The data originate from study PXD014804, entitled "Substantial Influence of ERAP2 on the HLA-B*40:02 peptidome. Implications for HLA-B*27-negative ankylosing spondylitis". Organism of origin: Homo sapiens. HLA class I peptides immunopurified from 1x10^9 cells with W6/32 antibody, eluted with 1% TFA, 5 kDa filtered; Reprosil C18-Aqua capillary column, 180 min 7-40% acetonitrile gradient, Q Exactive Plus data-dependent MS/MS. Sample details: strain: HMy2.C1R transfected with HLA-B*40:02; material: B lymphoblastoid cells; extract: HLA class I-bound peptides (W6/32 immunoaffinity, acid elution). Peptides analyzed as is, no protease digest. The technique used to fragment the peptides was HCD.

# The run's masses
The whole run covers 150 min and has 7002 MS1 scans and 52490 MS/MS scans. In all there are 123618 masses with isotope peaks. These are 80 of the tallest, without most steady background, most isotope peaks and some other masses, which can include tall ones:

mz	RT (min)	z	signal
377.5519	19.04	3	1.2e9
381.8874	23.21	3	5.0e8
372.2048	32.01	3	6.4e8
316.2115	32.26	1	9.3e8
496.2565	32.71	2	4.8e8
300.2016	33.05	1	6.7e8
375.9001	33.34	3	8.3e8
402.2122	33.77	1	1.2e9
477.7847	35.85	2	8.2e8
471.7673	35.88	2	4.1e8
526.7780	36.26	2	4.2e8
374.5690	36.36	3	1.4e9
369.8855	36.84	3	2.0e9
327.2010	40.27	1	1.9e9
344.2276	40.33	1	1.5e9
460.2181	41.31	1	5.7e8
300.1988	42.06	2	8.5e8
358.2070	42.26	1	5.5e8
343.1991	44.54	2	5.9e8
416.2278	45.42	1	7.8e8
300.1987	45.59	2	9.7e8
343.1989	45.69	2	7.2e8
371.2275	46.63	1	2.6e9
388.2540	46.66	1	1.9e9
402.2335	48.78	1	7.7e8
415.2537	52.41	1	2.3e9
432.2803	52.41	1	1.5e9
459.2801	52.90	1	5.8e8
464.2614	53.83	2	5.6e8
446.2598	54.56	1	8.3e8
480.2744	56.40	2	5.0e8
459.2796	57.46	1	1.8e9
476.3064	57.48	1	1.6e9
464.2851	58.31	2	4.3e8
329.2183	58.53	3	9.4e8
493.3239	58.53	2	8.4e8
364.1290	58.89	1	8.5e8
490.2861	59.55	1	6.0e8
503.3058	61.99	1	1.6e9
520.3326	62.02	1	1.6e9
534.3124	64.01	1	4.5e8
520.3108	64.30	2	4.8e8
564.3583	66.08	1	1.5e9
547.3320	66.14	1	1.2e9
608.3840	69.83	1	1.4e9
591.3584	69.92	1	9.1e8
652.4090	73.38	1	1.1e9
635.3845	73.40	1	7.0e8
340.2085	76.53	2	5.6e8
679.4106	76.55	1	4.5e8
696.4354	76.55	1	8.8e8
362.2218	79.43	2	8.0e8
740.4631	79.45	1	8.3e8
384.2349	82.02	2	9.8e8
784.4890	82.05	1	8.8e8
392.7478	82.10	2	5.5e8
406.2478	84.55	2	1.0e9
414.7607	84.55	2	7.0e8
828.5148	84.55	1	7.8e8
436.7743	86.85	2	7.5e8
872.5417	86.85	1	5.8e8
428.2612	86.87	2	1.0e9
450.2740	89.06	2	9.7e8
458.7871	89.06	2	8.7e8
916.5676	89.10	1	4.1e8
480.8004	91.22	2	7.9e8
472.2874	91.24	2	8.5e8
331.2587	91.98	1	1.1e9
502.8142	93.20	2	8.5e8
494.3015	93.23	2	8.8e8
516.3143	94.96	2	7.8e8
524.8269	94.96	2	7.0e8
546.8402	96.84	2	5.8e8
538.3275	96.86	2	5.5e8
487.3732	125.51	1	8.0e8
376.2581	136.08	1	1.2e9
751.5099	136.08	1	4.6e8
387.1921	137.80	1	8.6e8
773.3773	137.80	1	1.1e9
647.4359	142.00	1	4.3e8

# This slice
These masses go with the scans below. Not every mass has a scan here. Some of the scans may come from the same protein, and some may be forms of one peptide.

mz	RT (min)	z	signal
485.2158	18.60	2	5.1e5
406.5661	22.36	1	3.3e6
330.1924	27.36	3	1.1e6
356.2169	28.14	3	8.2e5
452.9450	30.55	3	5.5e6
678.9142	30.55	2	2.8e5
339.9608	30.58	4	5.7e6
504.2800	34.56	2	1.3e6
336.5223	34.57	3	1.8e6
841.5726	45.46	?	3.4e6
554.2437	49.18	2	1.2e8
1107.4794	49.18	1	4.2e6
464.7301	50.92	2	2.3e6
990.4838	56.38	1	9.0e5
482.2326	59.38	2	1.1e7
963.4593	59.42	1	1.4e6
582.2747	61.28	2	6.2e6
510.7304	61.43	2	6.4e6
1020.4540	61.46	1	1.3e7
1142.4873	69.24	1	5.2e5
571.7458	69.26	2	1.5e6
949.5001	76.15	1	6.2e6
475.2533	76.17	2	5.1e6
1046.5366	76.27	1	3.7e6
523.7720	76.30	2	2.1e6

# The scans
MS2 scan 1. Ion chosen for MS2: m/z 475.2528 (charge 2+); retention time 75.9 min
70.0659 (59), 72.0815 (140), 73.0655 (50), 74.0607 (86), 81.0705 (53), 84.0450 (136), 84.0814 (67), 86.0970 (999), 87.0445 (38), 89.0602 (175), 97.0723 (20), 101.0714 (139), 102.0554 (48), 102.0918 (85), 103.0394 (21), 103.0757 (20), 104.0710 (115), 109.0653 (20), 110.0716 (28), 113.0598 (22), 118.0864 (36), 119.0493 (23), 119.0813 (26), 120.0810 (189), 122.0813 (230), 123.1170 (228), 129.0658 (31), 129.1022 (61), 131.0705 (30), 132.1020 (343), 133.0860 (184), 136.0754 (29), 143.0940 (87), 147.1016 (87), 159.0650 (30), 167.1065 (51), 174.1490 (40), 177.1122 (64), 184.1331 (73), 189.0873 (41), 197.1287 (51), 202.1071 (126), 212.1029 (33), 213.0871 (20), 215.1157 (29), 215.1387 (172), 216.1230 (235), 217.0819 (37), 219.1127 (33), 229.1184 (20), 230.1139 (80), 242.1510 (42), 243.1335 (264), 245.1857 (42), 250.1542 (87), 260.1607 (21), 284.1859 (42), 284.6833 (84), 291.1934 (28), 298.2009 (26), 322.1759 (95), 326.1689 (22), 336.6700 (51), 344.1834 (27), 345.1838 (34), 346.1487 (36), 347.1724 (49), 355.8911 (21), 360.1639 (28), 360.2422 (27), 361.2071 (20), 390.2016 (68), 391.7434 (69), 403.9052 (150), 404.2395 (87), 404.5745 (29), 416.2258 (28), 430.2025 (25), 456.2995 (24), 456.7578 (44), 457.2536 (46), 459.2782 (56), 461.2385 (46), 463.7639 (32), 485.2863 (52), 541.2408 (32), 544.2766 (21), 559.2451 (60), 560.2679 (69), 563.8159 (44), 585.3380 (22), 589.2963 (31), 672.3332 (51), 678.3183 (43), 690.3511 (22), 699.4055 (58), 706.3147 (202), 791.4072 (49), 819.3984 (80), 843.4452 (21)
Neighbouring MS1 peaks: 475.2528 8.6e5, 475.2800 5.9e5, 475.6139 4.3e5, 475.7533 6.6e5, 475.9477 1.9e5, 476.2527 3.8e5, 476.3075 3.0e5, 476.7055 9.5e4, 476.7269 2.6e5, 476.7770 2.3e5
Ranked matches: {"LEFAQTQL": "99%"}
Source protein: Glucose-induced degradation protein 8 homolog (GID8, Q9NWU2)
Ion assignments:
m/z 132.1020: y1
m/z 260.1607: y2
m/z 361.2071: y3
m/z 243.1335: b2
m/z 390.2016: b3
m/z 461.2385: b4
m/z 589.2963: b5
m/z 690.3511: b6
m/z 242.1510: y2-H2O
m/z 344.1834: y3-NH3
m/z 672.3332: b6-H2O
m/z 215.1387: a2
m/z 347.1724: int FAQ
m/z 74.0607: Imm-T
m/z 84.0450: Imm-E-H2O
m/z 86.0970: Imm-L/I
m/z 101.0714: Imm-Q
m/z 102.0554: Imm-E
m/z 120.0810: Imm-F

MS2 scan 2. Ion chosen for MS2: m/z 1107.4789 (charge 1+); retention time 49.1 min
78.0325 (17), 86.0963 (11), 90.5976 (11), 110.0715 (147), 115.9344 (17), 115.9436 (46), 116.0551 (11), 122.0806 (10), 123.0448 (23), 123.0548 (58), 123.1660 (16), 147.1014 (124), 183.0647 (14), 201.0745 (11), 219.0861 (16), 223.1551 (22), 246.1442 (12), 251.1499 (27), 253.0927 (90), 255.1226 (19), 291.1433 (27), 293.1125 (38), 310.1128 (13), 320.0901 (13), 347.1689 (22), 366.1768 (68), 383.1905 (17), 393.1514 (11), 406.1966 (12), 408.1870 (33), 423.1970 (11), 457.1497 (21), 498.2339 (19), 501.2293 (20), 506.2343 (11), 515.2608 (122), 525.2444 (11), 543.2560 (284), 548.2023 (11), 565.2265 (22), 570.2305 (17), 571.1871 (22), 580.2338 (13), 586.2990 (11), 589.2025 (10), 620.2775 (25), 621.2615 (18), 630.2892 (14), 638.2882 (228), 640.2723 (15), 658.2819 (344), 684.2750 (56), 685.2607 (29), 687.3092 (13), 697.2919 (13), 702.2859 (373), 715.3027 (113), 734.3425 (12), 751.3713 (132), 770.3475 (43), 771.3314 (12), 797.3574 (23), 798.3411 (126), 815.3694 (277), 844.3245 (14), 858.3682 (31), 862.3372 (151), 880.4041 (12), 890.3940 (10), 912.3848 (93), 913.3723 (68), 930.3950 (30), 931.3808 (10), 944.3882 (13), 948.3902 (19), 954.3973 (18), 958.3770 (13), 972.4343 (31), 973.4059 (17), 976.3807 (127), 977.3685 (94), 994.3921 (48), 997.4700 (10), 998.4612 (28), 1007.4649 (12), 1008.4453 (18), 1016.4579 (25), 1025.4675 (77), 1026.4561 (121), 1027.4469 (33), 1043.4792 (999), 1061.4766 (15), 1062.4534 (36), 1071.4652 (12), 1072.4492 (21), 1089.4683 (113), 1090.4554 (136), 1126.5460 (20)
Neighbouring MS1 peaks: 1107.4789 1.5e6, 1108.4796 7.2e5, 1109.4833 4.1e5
Ranked matches: {"YEIHDGM(+15.99)NL": "99%"}
Source protein: Ubiquitin-like protein 5 (UBL5, Q9BZL1)
Ion assignments:
m/z 246.1442: y2
m/z 565.2265: y5
m/z 702.2859: y6
m/z 815.3694: y7
m/z 293.1125: b2
m/z 406.1966: b3
m/z 543.2560: b4
m/z 658.2819: b5
m/z 715.3027: b6
m/z 862.3372: b7
m/z 976.3807: b8
m/z 501.2293: y5-CH4SO
m/z 548.2023: y5-NH3
m/z 638.2882: y6-CH4SO
m/z 684.2750: y6-H2O
m/z 685.2607: y6-NH3
m/z 751.3713: y7-CH4SO
m/z 797.3574: y7-H2O
m/z 798.3411: y7-NH3
m/z 525.2444: b4-H2O
m/z 640.2723: b5-H2O
m/z 697.2919: b6-H2O
m/z 844.3245: b7-H2O
m/z 912.3848: b8-CH4SO
m/z 958.3770: b8-H2O
m/z 515.2608: a4
m/z 630.2892: a5
m/z 687.3092: a6
m/z 948.3902: a8
m/z 1043.4792: p-CH4SO
m/z 1089.4683: p-H2O
m/z 1090.4554: p-NH3
m/z 223.1551: int IH-CO
m/z 251.1499: int IH
m/z 253.0927: int HD
m/z 310.1128: int HDG
m/z 320.0901: int DGM(+15.99)
m/z 366.1768: int IHD
m/z 423.1970: int IHDG
m/z 457.1497: int HDGM(+15.99)
m/z 86.0963: Imm-L/I
m/z 110.0715: Imm-H

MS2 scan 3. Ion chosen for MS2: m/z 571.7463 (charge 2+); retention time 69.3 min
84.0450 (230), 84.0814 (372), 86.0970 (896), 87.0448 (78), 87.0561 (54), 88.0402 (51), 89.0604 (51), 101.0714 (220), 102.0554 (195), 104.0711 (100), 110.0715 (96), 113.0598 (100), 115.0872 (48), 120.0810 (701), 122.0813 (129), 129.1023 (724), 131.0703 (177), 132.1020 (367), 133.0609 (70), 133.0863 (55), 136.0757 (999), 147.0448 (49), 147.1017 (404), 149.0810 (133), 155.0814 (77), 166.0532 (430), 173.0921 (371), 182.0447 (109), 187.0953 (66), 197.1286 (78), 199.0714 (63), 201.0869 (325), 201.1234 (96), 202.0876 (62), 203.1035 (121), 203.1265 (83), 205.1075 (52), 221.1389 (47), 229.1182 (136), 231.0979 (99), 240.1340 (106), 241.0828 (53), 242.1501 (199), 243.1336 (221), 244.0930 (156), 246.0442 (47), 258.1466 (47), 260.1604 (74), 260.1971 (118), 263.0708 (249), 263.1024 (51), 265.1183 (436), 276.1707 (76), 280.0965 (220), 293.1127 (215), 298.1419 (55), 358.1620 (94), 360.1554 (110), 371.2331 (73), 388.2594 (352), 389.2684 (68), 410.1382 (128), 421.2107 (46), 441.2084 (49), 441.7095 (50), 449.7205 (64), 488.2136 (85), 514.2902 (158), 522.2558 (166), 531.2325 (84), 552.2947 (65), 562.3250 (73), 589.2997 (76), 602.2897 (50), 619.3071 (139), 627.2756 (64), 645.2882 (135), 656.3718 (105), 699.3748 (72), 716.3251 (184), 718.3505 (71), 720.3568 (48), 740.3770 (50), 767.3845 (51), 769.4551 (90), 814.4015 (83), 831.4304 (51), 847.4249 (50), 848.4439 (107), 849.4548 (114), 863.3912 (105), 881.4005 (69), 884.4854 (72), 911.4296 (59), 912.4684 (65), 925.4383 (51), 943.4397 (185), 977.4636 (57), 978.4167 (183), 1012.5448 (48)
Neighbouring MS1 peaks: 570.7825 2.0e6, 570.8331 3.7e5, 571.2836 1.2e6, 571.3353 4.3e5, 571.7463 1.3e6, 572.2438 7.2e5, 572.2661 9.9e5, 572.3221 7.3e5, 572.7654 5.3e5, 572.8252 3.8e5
Ranked matches: {"(-17.03)-QEFKEAFNM(+15.99)": "98%"}
Source protein: Myosin regulatory light polypeptide 9 (MYL9, P24844) (or a close relative)
Ion assignments:
m/z 166.0532: y1
m/z 280.0965: y2
m/z 241.0828: b2
m/z 645.2882: b5
m/z 716.3251: b6
m/z 863.3912: b7
m/z 263.0708: y2-NH3
m/z 410.1382: y3-NH3
m/z 627.2756: b5-H2O
m/z 84.0450: a1
m/z 360.1554: a3
m/z 84.0814: Imm-K-NH3
m/z 87.0561: Imm-N
m/z 101.0714: Imm-Q
m/z 102.0554: Imm-E
m/z 120.0810: Imm-F
Probable co-eluting peptide: YEKTPFDQL, charge 2, m/z 570.78; its peaks: y1 132.1020, y2 260.1604, b2 293.1127, b3 421.2107, b4 522.2558, b5 619.3071, y6 720.3568, b7 881.4005

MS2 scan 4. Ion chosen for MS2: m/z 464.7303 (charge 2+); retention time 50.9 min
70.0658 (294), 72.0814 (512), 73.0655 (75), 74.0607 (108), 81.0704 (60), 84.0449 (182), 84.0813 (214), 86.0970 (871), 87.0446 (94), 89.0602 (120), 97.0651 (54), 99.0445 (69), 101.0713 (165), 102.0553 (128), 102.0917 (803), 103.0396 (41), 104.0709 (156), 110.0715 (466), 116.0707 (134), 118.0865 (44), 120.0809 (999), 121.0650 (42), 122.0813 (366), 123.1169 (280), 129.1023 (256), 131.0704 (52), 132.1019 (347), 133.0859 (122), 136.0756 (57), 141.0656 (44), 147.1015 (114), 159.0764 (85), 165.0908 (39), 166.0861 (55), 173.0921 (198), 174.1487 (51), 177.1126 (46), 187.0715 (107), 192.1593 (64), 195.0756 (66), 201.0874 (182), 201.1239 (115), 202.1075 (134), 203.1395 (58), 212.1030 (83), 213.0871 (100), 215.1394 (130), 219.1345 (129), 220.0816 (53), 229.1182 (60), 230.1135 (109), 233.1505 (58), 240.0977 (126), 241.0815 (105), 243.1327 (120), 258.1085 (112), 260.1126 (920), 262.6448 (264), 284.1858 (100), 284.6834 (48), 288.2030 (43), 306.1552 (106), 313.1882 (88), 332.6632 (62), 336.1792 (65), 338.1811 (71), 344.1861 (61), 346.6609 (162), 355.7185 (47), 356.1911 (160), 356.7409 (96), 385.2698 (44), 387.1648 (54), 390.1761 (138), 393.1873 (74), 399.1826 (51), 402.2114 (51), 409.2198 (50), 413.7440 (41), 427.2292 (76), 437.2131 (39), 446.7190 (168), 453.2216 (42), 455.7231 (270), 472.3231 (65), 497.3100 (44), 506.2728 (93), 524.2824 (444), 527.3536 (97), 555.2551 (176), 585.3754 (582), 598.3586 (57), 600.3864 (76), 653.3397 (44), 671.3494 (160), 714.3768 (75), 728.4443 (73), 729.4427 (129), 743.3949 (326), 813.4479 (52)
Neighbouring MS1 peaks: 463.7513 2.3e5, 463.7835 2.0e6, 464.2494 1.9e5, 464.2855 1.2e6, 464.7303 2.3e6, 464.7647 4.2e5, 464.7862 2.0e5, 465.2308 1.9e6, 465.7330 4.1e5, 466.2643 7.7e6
Ranked matches: {"QEFPAHSL": "99%"}
Source protein: Zinc finger and BTB domain-containing protein 32 (ZBTB32, Q9Y2Y4)
Ion assignments:
m/z 132.1019: y1
m/z 219.1345: y2
m/z 356.1911: y3
m/z 427.2292: y4
m/z 524.2824: y5
m/z 262.6448: y5^2+
m/z 671.3494: y6
m/z 336.1792: y6^2+
m/z 258.1085: b2
m/z 399.1826: b7^2+
m/z 201.1239: y2-H2O
m/z 338.1811: y3-H2O
m/z 409.2198: y4-H2O
m/z 506.2728: y5-H2O
m/z 653.3397: y6-H2O
m/z 240.0977: b2-H2O
m/z 241.0815: b2-NH3
m/z 387.1648: b3-H2O
m/z 555.2551: b5-H2O
m/z 346.6609: b6-H2O^2+
m/z 390.1761: b7-H2O^2+
m/z 101.0713: a1
m/z 230.1135: a2
m/z 455.7231: p-H2O^2+
m/z 306.1552: int PAH
m/z 393.1873: int PAHS
m/z 453.2216: int FPAH
m/z 70.0658: Imm-P
m/z 84.0449: Imm-E-H2O
m/z 86.0970: Imm-L/I
m/z 102.0553: Imm-E
m/z 110.0715: Imm-H
m/z 120.0809: Imm-F

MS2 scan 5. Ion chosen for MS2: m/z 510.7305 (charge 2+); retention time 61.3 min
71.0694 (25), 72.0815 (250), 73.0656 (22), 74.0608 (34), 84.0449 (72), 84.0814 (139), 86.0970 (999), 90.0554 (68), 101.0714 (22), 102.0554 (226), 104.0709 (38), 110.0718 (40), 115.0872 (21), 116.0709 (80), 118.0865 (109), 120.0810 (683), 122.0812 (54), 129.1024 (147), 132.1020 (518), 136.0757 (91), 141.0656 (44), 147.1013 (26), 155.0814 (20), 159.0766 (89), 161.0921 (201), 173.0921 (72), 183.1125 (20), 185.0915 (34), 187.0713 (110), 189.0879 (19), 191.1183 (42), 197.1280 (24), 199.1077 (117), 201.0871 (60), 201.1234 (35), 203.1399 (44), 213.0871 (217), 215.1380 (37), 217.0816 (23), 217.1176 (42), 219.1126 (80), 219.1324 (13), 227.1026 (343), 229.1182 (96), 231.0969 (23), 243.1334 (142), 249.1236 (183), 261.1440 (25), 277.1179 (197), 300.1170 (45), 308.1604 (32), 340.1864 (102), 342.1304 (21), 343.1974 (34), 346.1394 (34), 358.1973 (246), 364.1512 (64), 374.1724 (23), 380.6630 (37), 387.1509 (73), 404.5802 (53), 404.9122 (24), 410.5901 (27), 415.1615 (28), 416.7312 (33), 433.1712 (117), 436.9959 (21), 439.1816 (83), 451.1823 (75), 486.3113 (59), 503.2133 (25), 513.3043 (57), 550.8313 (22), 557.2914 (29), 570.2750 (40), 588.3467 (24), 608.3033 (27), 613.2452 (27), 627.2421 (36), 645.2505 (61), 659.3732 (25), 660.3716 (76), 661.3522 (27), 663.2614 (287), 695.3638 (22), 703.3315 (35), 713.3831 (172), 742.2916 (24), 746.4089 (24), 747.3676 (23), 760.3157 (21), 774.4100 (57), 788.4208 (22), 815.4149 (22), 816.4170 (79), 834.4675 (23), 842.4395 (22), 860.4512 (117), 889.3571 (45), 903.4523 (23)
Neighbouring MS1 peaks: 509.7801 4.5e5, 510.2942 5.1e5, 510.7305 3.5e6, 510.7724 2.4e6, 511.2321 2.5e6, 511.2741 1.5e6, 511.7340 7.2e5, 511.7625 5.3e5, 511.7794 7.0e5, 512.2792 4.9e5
Ranked matches: {"FESSPDPEL": "99%"}
Source protein: Serine/arginine repetitive matrix protein 2 (SRRM2, Q9UQ35)
Ion assignments:
m/z 132.1020: y1
m/z 261.1440: y2
m/z 358.1973: y3
m/z 570.2750: y5
m/z 277.1179: b2
m/z 364.1512: b3
m/z 451.1823: b4
m/z 663.2614: b6
m/z 760.3157: b7
m/z 889.3571: b8
m/z 243.1334: y2-H2O
m/z 340.1864: y3-H2O
m/z 346.1394: b3-H2O
m/z 433.1712: b4-H2O
m/z 645.2505: b6-H2O
m/z 249.1236: a2
m/z 185.0915: int SP
m/z 189.0879: int ES-CO
m/z 199.1077: int PE-CO
m/z 213.0871: int PD
m/z 217.0816: int ES
m/z 227.1026: int PE
m/z 300.1170: int SPD
m/z 342.1304: int DPE
m/z 387.1509: int SSPD
m/z 439.1816: int PDPE
m/z 84.0449: Imm-E-H2O
m/z 86.0970: Imm-L/I
m/z 102.0554: Imm-E
m/z 120.0810: Imm-F

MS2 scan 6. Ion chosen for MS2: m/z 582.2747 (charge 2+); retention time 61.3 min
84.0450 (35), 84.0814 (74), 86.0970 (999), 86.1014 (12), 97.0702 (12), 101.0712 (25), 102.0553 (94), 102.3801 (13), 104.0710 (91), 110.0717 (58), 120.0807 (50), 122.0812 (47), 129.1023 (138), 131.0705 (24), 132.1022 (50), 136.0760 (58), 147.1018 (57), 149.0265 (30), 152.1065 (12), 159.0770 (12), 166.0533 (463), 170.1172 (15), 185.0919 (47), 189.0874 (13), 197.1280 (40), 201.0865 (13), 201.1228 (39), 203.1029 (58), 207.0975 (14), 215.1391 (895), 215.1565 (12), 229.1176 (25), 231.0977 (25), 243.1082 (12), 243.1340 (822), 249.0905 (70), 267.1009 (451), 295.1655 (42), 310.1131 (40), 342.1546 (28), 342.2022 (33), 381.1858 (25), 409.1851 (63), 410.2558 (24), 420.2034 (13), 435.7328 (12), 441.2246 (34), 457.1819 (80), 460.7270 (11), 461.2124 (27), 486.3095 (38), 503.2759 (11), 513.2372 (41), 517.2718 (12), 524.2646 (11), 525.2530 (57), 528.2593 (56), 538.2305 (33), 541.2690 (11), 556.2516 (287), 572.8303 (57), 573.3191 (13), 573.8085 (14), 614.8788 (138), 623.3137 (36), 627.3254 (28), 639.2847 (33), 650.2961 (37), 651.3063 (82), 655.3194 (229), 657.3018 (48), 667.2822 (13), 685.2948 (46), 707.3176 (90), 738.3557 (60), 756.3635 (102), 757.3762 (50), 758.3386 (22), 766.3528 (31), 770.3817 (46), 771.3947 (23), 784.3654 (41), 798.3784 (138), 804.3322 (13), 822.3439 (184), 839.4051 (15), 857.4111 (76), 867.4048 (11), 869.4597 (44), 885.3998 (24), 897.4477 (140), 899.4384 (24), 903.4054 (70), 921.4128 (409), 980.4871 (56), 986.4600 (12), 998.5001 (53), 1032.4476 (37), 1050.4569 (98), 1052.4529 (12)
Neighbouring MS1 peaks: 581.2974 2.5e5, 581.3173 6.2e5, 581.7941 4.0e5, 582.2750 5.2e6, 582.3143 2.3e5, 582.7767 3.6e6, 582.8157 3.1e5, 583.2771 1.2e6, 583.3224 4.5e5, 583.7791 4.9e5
Ranked matches: {"LEVDGHFVTM(+15.99)": "99%"}
Source protein: Ras-related protein Rab-9A (RAB9A, P51151)
Ion assignments:
m/z 166.0533: y1
m/z 267.1009: y2
m/z 513.2372: y4
m/z 650.2961: y5
m/z 707.3176: y6
m/z 822.3439: y7
m/z 921.4128: y8
m/z 461.2124: y8^2+
m/z 1050.4569: y9
m/z 243.1340: b2
m/z 342.2022: b3
m/z 651.3063: b6
m/z 798.3784: b7
m/z 897.4477: b8
m/z 998.5001: b9
m/z 203.1029: y2-CH4SO
m/z 249.0905: y2-H2O
m/z 804.3322: y7-H2O
m/z 857.4111: y8-CH4SO
m/z 903.4054: y8-H2O
m/z 986.4600: y9-CH4SO
m/z 1032.4476: y9-H2O
m/z 980.4871: b9-H2O
m/z 215.1391: a2
m/z 623.3137: a6
m/z 770.3817: a7
m/z 201.1228: int VT
m/z 229.1176: int EV
m/z 310.1131: int DGH
m/z 342.1546: int GHF
m/z 409.1851: int VDGH
m/z 441.2246: int GHFV
m/z 457.1819: int DGHF
m/z 84.0450: Imm-E-H2O
m/z 86.0970: Imm-L/I
m/z 102.0553: Imm-E
m/z 110.0717: Imm-H
m/z 120.0807: Imm-F

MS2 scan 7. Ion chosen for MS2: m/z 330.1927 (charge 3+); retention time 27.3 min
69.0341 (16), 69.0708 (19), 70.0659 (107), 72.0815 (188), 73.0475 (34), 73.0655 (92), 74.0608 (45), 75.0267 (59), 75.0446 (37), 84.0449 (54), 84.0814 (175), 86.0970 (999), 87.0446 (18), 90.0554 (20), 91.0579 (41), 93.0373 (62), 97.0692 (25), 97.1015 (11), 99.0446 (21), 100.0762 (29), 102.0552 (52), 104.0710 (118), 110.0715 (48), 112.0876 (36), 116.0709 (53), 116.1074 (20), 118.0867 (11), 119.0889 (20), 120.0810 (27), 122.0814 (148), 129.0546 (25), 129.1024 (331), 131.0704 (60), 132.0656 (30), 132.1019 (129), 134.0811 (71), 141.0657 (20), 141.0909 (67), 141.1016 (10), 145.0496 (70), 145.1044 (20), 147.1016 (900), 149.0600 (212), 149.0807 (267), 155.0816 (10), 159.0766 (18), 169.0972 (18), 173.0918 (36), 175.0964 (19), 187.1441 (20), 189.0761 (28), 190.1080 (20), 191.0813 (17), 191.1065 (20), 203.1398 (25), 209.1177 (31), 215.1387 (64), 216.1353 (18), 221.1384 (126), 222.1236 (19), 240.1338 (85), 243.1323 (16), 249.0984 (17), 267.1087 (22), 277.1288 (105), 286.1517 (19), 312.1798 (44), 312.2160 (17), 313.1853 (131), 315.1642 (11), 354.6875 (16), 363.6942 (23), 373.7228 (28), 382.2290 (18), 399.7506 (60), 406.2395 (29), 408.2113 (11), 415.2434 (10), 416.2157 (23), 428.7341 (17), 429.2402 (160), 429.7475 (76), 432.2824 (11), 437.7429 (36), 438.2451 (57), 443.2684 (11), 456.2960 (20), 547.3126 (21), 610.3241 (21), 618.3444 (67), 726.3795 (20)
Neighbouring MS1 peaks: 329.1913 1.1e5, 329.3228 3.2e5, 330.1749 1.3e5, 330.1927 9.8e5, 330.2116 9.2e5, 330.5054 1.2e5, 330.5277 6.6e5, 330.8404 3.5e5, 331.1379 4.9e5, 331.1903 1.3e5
Ranked matches: {"LEKADKTAL": "99%"}
Source protein: Cyclin-T1 (CCNT1, O60563)
Ion assignments:
m/z 132.1019: y1
m/z 203.1398: y2
m/z 432.2824: y4
m/z 547.3126: y5
m/z 618.3444: y6
m/z 373.7228: y7^2+
m/z 438.2451: y8^2+
m/z 243.1323: b2
m/z 429.2402: b8^2+
m/z 215.1387: a2
m/z 315.1642: int KAD
m/z 416.2157: int ADKT
m/z 74.0608: Imm-T
m/z 84.0449: Imm-E-H2O
m/z 84.0814: Imm-K-NH3
m/z 86.0970: Imm-L/I
m/z 102.0552: Imm-E

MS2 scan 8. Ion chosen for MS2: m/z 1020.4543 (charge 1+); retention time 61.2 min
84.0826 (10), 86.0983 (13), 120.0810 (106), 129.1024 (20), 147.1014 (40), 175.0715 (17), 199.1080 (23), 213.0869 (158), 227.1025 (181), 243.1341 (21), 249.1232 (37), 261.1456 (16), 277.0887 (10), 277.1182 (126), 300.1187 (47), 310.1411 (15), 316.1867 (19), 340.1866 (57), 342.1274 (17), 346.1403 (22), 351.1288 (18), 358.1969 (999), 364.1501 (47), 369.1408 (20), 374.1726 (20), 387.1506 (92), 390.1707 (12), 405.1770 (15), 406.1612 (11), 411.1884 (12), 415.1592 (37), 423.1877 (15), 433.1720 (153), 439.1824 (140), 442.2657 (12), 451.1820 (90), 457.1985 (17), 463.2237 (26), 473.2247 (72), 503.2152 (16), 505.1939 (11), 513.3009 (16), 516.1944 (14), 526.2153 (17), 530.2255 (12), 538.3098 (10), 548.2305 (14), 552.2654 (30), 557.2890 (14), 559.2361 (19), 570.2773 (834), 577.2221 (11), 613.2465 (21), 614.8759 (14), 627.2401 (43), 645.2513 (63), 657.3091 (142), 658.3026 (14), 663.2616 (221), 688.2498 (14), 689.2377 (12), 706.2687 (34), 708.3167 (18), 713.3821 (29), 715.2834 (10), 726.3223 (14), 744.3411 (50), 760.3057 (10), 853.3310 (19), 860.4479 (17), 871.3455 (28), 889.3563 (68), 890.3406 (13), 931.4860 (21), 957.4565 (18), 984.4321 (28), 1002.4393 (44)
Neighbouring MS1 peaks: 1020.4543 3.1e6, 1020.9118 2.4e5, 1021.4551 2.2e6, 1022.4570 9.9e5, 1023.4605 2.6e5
Same neutral mass as scan 5, in a different charge state and at about the same time. Recurring here: that scan's b2, b3, b4, b6, b8, y2, y3 and y5.
Ranked matches: {"FESSPDPEL": "99%"}
Source protein: Serine/arginine repetitive matrix protein 2 (SRRM2, Q9UQ35)
Ion assignments:
m/z 261.1456: y2
m/z 358.1969: y3
m/z 473.2247: y4
m/z 570.2773: y5
m/z 657.3091: y6
m/z 744.3411: y7
m/z 277.1182: b2
m/z 364.1501: b3
m/z 451.1820: b4
m/z 548.2305: b5
m/z 663.2616: b6
m/z 889.3563: b8
m/z 243.1341: y2-H2O
m/z 340.1866: y3-H2O
m/z 552.2654: y5-H2O
m/z 433.1720: b4-H2O
m/z 530.2255: b5-H2O
m/z 645.2513: b6-H2O
m/z 871.3455: b8-H2O
m/z 249.1232: a2
m/z 423.1877: a4
m/z 1002.4393: p-H2O
m/z 175.0715: int SS
m/z 199.1080: int PE-CO
m/z 213.0869: int PD
m/z 227.1025: int PE
m/z 300.1187: int SPD
m/z 310.1411: int PDP
m/z 342.1274: int DPE
m/z 387.1506: int SSPD
m/z 439.1824: int PDPE
m/z 86.0983: Imm-L/I
m/z 120.0810: Imm-F

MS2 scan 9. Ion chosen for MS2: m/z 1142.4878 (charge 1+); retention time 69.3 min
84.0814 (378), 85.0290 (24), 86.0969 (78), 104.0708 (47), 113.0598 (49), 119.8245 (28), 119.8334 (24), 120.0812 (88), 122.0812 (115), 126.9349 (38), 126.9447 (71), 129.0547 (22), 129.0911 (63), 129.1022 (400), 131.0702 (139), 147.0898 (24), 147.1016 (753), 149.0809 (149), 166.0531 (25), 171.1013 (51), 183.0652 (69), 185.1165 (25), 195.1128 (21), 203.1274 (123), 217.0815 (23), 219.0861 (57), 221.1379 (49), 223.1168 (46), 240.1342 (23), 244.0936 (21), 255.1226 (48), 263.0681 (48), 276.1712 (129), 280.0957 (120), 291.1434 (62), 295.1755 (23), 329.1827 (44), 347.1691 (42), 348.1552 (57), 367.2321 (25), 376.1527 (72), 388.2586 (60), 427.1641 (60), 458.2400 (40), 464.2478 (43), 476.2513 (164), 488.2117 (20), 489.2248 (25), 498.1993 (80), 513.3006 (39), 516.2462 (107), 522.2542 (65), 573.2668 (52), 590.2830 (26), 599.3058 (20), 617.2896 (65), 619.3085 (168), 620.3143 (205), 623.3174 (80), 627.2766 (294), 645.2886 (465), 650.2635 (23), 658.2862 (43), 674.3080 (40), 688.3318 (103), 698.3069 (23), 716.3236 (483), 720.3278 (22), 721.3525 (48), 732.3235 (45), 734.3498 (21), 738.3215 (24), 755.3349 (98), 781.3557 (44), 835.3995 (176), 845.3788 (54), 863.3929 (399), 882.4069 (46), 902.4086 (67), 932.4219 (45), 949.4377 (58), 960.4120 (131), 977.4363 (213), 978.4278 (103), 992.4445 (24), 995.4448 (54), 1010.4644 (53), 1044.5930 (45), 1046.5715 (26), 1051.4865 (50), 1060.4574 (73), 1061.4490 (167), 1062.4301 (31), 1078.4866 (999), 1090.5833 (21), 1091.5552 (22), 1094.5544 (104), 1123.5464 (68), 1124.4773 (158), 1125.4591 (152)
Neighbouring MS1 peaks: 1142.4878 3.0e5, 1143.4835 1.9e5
Same neutral mass as scan 3, at another charge and at about the same time. Recurring here: that scan's b5, b6, b7, y1 and y2.
Ranked matches: {"(-17.03)-QEFKEAFNM(+15.99)": "99%"}
Source protein: Myosin regulatory light polypeptide 9 (MYL9, P24844) (or a close relative)
Ion assignments:
m/z 166.0531: y1
m/z 280.0957: y2
m/z 427.1641: y3
m/z 498.1993: y4
m/z 755.3349: y6
m/z 902.4086: y7
m/z 516.2462: b4
m/z 645.2886: b5
m/z 716.3236: b6
m/z 863.3929: b7
m/z 977.4363: b8
m/z 627.2766: b5-H2O
m/z 698.3069: b6-H2O
m/z 845.3788: b7-H2O
m/z 960.4120: b8-NH3
m/z 617.2896: a5
m/z 688.3318: a6
m/z 835.3995: a7
m/z 949.4377: a8
m/z 1078.4866: p-CH4SO
m/z 1124.4773: p-H2O
m/z 1125.4591: p-NH3
m/z 329.1827: int KEA
m/z 348.1552: int EAF
m/z 476.2513: int FKEA
m/z 84.0814: Imm-K-NH3
m/z 120.0812: Imm-F

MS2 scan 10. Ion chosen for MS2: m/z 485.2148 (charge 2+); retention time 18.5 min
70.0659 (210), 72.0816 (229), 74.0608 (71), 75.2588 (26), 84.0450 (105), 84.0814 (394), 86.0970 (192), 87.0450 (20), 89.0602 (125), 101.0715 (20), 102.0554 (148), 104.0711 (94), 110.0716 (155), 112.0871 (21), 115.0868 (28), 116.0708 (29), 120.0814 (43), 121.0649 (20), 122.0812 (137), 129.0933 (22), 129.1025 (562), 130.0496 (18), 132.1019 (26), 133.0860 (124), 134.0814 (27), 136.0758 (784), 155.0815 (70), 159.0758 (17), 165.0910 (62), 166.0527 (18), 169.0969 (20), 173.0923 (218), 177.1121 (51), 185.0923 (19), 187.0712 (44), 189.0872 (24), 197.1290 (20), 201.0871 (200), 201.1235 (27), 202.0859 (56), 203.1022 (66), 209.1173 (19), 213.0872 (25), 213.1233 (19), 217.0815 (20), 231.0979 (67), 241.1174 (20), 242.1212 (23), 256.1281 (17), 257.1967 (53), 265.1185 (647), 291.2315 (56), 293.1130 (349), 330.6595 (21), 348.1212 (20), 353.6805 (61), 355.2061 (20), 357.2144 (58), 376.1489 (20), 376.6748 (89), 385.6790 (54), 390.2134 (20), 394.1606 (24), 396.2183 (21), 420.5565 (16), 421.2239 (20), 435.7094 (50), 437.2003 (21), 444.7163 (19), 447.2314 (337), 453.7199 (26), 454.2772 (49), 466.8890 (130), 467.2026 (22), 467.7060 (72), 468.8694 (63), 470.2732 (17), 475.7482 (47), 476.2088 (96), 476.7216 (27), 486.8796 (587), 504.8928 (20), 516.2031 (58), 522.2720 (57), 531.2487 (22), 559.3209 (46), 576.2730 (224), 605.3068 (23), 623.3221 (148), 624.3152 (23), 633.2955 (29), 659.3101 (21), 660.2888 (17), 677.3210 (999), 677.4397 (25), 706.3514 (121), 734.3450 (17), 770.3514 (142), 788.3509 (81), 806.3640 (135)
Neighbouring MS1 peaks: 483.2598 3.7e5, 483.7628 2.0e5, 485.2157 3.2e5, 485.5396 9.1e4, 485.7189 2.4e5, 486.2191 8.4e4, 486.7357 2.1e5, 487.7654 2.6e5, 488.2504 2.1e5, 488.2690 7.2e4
Ranked matches: {"YETEGSRGA": "90%"}
Source protein: Nuclear factor of activated T-cells, cytoplasmic 2 (NFATC2, Q13469) (or a close relative)
Ion assignments:
m/z 390.2134: y4
m/z 447.2314: y5
m/z 576.2730: y6
m/z 677.3210: y7
m/z 806.3640: y8
m/z 293.1130: b2
m/z 394.1606: b3
m/z 659.3101: y7-H2O
m/z 660.2888: y7-NH3
m/z 788.3509: y8-H2O
m/z 376.1489: b3-H2O
m/z 265.1185: a2
m/z 476.2088: p-H2O^2+
m/z 74.0608: Imm-T
m/z 84.0450: Imm-E-H2O
m/z 102.0554: Imm-E
m/z 112.0871: Imm-R-NH3
m/z 136.0758: Imm-Y

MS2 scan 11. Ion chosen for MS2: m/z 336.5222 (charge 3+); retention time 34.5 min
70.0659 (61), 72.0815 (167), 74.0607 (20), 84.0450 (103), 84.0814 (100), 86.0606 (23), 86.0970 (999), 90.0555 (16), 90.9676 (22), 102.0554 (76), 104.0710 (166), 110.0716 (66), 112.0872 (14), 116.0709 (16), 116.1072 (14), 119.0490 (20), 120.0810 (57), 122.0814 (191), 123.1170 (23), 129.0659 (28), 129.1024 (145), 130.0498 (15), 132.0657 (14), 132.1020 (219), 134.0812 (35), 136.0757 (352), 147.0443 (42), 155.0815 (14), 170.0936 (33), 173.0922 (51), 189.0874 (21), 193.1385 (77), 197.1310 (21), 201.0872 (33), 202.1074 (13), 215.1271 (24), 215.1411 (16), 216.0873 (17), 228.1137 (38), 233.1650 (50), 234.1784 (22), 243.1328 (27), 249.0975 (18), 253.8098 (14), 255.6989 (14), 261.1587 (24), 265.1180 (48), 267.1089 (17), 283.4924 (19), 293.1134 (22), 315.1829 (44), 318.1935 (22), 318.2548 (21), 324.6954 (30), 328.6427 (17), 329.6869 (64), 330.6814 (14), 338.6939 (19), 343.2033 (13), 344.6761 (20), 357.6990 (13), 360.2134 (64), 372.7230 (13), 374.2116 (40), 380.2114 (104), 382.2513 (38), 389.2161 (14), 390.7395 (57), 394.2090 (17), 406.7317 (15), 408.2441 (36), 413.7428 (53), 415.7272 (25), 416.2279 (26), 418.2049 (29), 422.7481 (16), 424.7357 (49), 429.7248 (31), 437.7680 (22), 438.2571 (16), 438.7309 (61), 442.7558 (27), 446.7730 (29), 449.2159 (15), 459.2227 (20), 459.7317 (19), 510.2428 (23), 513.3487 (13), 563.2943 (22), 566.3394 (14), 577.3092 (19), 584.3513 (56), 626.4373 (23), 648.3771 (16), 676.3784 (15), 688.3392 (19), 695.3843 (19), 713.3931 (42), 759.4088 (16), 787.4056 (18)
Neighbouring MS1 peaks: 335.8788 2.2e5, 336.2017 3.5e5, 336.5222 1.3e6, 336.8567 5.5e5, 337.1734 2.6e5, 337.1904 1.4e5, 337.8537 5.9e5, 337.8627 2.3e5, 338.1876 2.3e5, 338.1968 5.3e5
Ranked matches: {"YERKVAEL": "99%"}
Source protein: TNFAIP3-interacting protein 3 (TNIP3, Q96KP6)
Ion assignments:
m/z 132.1020: y1
m/z 422.7481: y7^2+
m/z 293.1134: b2
m/z 449.2159: b3
m/z 577.3092: b4
m/z 676.3784: b5
m/z 338.6939: b5^2+
m/z 374.2116: b6^2+
m/z 438.7309: b7^2+
m/z 243.1328: y2-H2O
m/z 413.7428: y7-H2O^2+
m/z 329.6869: b5-H2O^2+
m/z 429.7248: b7-H2O^2+
m/z 265.1180: a2
m/z 173.0922: int AE-CO
m/z 201.0872: int AE
m/z 72.0815: Imm-V
m/z 84.0450: Imm-E-H2O
m/z 84.0814: Imm-K-NH3
m/z 86.0970: Imm-L/I
m/z 102.0554: Imm-E
m/z 112.0872: Imm-R-NH3
m/z 136.0757: Imm-Y

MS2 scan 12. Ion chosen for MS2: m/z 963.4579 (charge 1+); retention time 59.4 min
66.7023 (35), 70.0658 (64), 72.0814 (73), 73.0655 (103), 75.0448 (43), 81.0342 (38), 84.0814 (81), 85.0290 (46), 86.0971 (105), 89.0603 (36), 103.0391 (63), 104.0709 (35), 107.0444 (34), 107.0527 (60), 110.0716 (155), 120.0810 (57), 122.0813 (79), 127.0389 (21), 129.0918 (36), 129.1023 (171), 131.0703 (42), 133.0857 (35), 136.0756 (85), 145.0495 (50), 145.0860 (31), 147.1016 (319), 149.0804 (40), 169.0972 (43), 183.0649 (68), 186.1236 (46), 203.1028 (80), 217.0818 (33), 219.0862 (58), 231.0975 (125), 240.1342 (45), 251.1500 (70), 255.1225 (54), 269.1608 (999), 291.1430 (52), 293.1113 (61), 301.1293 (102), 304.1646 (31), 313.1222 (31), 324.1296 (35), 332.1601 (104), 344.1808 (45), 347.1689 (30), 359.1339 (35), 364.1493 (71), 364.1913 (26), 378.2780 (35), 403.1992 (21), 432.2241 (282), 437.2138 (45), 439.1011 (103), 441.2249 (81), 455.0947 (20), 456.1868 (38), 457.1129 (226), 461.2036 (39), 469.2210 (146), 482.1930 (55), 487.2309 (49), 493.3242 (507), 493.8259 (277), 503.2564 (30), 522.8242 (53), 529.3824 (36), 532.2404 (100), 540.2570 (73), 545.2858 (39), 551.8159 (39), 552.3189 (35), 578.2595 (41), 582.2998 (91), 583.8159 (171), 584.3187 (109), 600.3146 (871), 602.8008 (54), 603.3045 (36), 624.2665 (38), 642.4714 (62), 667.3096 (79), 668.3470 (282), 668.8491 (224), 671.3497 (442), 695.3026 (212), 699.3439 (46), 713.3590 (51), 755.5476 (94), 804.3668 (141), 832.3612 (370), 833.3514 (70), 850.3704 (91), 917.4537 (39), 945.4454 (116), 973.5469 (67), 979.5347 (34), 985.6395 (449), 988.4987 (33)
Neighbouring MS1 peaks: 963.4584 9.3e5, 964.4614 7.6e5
Ranked matches: {"YEAPAYHL": "99%"}
Source protein: Serine palmitoyltransferase 1 (SPTLC1, O15269)
Ion assignments:
m/z 269.1608: y2
m/z 432.2241: y3
m/z 503.2564: y4
m/z 600.3146: y5
m/z 671.3497: y6
m/z 293.1113: b2
m/z 364.1493: b3
m/z 461.2036: b4
m/z 532.2404: b5
m/z 695.3026: b6
m/z 832.3612: b7
m/z 251.1500: y2-H2O
m/z 667.3096: a6
m/z 804.3668: a7
m/z 945.4454: p-H2O
m/z 240.1342: int APA
m/z 332.1601: int PAY
m/z 403.1992: int APAY
m/z 469.2210: int PAYH
m/z 70.0658: Imm-P
m/z 86.0971: Imm-L/I
m/z 110.0716: Imm-H
m/z 136.0756: Imm-Y

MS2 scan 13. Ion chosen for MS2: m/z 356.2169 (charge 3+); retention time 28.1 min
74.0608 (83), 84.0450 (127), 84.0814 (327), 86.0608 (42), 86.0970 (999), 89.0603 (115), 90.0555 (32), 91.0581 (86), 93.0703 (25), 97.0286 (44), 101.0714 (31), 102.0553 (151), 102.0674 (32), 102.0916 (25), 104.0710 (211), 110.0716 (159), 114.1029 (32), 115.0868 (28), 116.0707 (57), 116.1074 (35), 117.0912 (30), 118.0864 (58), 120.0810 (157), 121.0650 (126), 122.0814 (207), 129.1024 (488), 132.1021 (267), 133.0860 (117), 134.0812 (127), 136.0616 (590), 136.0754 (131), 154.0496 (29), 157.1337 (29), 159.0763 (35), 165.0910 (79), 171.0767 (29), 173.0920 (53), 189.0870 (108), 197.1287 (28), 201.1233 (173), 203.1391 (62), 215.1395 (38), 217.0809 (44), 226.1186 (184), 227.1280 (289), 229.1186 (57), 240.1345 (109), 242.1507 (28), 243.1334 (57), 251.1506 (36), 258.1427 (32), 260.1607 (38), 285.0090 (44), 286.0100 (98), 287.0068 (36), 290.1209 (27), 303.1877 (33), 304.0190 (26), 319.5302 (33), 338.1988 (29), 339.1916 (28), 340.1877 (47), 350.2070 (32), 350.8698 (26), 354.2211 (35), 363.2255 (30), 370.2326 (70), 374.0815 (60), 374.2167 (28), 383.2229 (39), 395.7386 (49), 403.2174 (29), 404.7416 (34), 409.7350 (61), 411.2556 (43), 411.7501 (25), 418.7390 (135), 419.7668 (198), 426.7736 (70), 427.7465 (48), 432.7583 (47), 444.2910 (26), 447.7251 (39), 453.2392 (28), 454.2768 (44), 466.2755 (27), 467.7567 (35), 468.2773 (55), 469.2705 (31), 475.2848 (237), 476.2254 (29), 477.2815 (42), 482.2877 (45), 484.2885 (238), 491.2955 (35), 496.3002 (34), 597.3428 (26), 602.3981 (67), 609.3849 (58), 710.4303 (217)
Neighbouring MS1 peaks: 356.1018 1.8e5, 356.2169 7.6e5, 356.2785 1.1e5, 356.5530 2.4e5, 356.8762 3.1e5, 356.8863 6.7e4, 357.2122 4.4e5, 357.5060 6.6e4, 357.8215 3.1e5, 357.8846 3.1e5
Ranked matches: {"VEKTLRHAL": "99%"}
Source protein: DNA polymerase epsilon catalytic subunit A (POLE, Q07864)
Ion assignments:
m/z 132.1021: y1
m/z 203.1391: y2
m/z 496.3002: y4
m/z 609.3849: y5
m/z 710.4303: y6
m/z 419.7668: y7^2+
m/z 484.2885: y8^2+
m/z 229.1186: b2
m/z 432.7583: b7^2+
m/z 468.2773: b8^2+
m/z 411.2556: y7-NH3^2+
m/z 475.2848: y8-H2O^2+
m/z 340.1877: b3-NH3
m/z 201.1233: a2
m/z 74.0608: Imm-T
m/z 84.0450: Imm-E-H2O
m/z 84.0814: Imm-K-NH3
m/z 86.0970: Imm-L/I
m/z 102.0553: Imm-E
m/z 110.0716: Imm-H

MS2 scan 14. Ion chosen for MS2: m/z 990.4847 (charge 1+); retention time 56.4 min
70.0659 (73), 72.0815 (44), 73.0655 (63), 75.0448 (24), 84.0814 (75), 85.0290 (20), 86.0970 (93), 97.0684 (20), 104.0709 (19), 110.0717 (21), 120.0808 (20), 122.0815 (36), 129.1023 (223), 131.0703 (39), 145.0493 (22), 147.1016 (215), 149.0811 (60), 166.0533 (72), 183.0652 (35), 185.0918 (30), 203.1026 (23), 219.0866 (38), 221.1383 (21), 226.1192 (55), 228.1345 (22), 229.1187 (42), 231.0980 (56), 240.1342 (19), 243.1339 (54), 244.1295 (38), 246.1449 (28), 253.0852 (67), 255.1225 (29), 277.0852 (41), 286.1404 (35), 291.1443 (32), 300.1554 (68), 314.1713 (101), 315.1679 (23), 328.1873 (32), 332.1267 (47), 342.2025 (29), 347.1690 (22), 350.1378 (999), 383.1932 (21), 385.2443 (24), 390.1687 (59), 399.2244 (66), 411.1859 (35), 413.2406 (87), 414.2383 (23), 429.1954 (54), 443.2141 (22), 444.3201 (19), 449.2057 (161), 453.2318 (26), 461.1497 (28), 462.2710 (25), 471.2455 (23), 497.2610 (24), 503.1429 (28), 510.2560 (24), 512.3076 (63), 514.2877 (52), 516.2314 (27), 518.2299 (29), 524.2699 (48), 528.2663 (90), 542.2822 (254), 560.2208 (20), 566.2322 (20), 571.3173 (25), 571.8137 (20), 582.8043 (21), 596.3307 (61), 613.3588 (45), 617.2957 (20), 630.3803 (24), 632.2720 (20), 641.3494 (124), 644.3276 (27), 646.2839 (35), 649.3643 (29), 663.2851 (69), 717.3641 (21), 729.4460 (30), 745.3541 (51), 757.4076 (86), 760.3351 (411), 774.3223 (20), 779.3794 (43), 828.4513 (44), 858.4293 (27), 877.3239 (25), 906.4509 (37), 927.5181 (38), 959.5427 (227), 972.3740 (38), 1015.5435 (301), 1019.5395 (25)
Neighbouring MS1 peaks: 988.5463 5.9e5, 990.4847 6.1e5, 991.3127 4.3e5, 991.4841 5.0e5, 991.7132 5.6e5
Ranked matches: {"LEAVEVPSM(+15.99)": "99%"}
Source protein: Serine/arginine repetitive matrix protein 2 (SRRM2, Q9UQ35)
Ion assignments:
m/z 166.0533: y1
m/z 253.0852: y2
m/z 350.1378: y3
m/z 449.2057: y4
m/z 243.1339: b2
m/z 314.1713: b3
m/z 413.2406: b4
m/z 542.2822: b5
m/z 641.3494: b6
m/z 286.1404: y3-CH4SO
m/z 332.1267: y3-H2O
m/z 524.2699: b5-H2O
m/z 385.2443: a4
m/z 514.2877: a5
m/z 613.3588: a6
m/z 300.1554: int EAV
m/z 328.1873: int VEV
m/z 399.2244: int AVEV
m/z 429.1954: int EAVE
m/z 70.0659: Imm-P
m/z 72.0815: Imm-V
m/z 86.0970: Imm-L/I

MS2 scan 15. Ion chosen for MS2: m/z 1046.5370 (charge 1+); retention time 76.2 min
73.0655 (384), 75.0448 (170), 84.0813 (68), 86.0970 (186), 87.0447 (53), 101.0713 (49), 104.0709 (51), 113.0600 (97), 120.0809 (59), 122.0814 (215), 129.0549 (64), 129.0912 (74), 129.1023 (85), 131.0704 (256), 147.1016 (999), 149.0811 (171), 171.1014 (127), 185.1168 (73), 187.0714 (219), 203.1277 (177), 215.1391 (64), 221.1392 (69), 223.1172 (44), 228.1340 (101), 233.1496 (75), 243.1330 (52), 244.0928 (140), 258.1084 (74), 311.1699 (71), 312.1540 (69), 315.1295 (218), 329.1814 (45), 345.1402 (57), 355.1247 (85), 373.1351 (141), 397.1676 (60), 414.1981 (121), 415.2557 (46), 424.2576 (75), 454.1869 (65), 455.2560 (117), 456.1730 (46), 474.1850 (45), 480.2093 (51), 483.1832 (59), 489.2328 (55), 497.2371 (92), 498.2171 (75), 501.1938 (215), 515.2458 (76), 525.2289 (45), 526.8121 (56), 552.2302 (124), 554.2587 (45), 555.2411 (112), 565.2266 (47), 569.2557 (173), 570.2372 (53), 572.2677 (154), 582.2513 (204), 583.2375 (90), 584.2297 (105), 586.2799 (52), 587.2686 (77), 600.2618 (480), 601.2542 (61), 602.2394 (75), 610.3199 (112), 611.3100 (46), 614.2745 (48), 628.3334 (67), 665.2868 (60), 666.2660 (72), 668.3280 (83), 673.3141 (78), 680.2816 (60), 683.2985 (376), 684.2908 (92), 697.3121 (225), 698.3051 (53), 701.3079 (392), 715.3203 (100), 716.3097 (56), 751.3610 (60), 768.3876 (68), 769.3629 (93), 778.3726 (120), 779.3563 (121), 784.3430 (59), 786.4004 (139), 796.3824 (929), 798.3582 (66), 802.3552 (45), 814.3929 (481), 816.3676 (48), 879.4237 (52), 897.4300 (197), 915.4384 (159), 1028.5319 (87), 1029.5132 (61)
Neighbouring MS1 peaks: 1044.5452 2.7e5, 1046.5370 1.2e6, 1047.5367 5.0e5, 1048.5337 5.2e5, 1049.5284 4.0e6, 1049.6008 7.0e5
Ranked matches: {"GEGEQVTITL": "99%"}
Source protein: ELL-associated factor 2 (EAF2, Q96CJ1)
Ion assignments:
m/z 233.1496: y2
m/z 187.0714: b2
m/z 244.0928: b3
m/z 373.1351: b4
m/z 501.1938: b5
m/z 600.2618: b6
m/z 701.3079: b7
m/z 814.3929: b8
m/z 915.4384: b9
m/z 215.1391: y2-H2O
m/z 483.1832: b5-H2O
m/z 582.2513: b6-H2O
m/z 583.2375: b6-NH3
m/z 683.2985: b7-H2O
m/z 796.3824: b8-H2O
m/z 897.4300: b9-H2O
m/z 345.1402: a4
m/z 572.2677: a6
m/z 673.3141: a7
m/z 786.4004: a8
m/z 1028.5319: p-H2O
m/z 1029.5132: p-NH3
m/z 311.1699: int QVT-H2O
m/z 315.1295: int GEQ
m/z 329.1814: int QVT
m/z 414.1981: int GEQV
m/z 415.2557: int VTIT
m/z 86.0970: Imm-L/I
m/z 101.0713: Imm-Q

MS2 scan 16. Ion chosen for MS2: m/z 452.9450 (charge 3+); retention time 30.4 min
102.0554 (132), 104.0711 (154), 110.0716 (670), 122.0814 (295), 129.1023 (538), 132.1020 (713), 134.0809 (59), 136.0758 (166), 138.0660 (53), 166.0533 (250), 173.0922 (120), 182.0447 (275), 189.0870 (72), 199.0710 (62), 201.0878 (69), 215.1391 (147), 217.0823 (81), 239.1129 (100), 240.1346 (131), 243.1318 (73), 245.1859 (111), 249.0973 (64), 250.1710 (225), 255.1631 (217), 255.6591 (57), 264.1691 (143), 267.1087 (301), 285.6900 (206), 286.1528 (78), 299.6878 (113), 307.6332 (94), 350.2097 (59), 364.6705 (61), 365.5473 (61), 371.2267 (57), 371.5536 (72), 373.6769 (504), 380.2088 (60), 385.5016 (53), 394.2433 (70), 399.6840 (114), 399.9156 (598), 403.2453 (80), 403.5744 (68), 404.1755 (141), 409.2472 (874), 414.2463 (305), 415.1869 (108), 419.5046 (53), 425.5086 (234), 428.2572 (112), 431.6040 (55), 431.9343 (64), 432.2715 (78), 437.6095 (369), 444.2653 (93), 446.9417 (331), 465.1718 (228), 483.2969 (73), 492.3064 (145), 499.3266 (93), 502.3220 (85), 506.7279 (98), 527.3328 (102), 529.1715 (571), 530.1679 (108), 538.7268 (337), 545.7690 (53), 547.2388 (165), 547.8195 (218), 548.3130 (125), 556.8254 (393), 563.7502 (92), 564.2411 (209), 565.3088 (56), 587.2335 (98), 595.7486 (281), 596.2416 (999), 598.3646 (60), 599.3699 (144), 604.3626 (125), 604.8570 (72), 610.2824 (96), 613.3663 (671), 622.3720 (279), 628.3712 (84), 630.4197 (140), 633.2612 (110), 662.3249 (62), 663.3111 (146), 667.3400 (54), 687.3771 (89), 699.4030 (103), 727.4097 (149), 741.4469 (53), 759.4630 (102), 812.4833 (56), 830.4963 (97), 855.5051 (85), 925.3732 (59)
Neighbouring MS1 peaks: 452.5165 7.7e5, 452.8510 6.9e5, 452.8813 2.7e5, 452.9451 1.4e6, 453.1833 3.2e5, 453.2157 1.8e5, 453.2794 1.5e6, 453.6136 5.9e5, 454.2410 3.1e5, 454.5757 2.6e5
Ranked matches: {"REKLAEKKELL": "99%"}
Source protein: NF-kappa-B essential modulator (IKBKG, Q9Y6K9)
Ion assignments:
m/z 132.1020: y1
m/z 245.1859: y2
m/z 502.3220: y4
m/z 630.4197: y5
m/z 759.4630: y6
m/z 830.4963: y7
m/z 286.1528: b2
m/z 414.2463: b3
m/z 527.3328: b4
m/z 264.1691: b4^2+
m/z 598.3646: b5
m/z 299.6878: b5^2+
m/z 727.4097: b6
m/z 855.5051: b7
m/z 428.2572: b7^2+
m/z 492.3064: b8^2+
m/z 556.8254: b9^2+
m/z 613.3663: b10^2+
m/z 741.4469: y6-H2O
m/z 371.2267: y6-H2O^2+
m/z 812.4833: y7-H2O
m/z 255.1631: b4-H2O^2+
m/z 255.6591: b4-NH3^2+
m/z 483.2969: b8-H2O^2+
m/z 547.8195: b9-H2O^2+
m/z 548.3130: b9-NH3^2+
m/z 604.3626: b10-H2O^2+
m/z 604.8570: b10-NH3^2+
m/z 446.9417: p-H2O^3+
m/z 499.3266: int KKEL
m/z 102.0554: Imm-E

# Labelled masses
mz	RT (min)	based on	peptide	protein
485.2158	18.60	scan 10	YETEGSRGA	NFATC2 (or a close relative)
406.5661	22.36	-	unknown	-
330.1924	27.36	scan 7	LEKADKTAL	CCNT1
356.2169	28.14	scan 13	VEKTLRHAL	POLE
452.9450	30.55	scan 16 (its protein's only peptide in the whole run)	REKLAEKKELL	IKBKG (rests on one peptide)
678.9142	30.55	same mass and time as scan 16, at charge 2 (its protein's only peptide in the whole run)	REKLAEKKELL	IKBKG (rests on one peptide)
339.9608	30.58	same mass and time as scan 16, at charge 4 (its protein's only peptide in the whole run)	REKLAEKKELL	IKBKG (rests on one peptide)
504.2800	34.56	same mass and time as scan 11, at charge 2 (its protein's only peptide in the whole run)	YERKVAEL	TNIP3 (rests on one peptide)
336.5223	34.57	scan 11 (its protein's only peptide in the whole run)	YERKVAEL	TNIP3 (rests on one peptide)
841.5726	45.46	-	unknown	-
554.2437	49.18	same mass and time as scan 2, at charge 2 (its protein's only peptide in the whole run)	YEIHDGM(+15.99)NL	UBL5 (rests on one peptide)
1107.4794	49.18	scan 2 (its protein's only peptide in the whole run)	YEIHDGM(+15.99)NL	UBL5 (rests on one peptide)
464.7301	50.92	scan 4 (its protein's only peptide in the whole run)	QEFPAHSL	ZBTB32 (rests on one peptide)
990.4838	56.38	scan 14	LEAVEVPSM(+15.99)	SRRM2
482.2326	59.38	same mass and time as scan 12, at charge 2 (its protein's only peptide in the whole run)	YEAPAYHL	SPTLC1 (rests on one peptide)
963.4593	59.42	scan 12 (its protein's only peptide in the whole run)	YEAPAYHL	SPTLC1 (rests on one peptide)
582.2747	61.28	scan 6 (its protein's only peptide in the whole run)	LEVDGHFVTM(+15.99)	RAB9A (rests on one peptide)
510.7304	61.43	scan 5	FESSPDPEL	SRRM2
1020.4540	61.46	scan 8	FESSPDPEL	SRRM2
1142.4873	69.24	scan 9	(-17.03)-QEFKEAFNM(+15.99)	MYL9 (or a close relative)
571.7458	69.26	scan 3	(-17.03)-QEFKEAFNM(+15.99)	MYL9 (or a close relative)
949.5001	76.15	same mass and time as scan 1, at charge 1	LEFAQTQL	GID8
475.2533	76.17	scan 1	LEFAQTQL	GID8
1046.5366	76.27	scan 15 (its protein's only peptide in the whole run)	GEGEQVTITL	EAF2 (rests on one peptide)
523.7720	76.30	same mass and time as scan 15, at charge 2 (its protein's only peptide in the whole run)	GEGEQVTITL	EAF2 (rests on one peptide)

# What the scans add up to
- Scans 5, 8 and 14: 2 peptides of Serine/arginine repetitive matrix protein 2 (SRRM2, Q9UQ35). These scans cover residues 873-881 and 1293-1301 of its 2752 residues.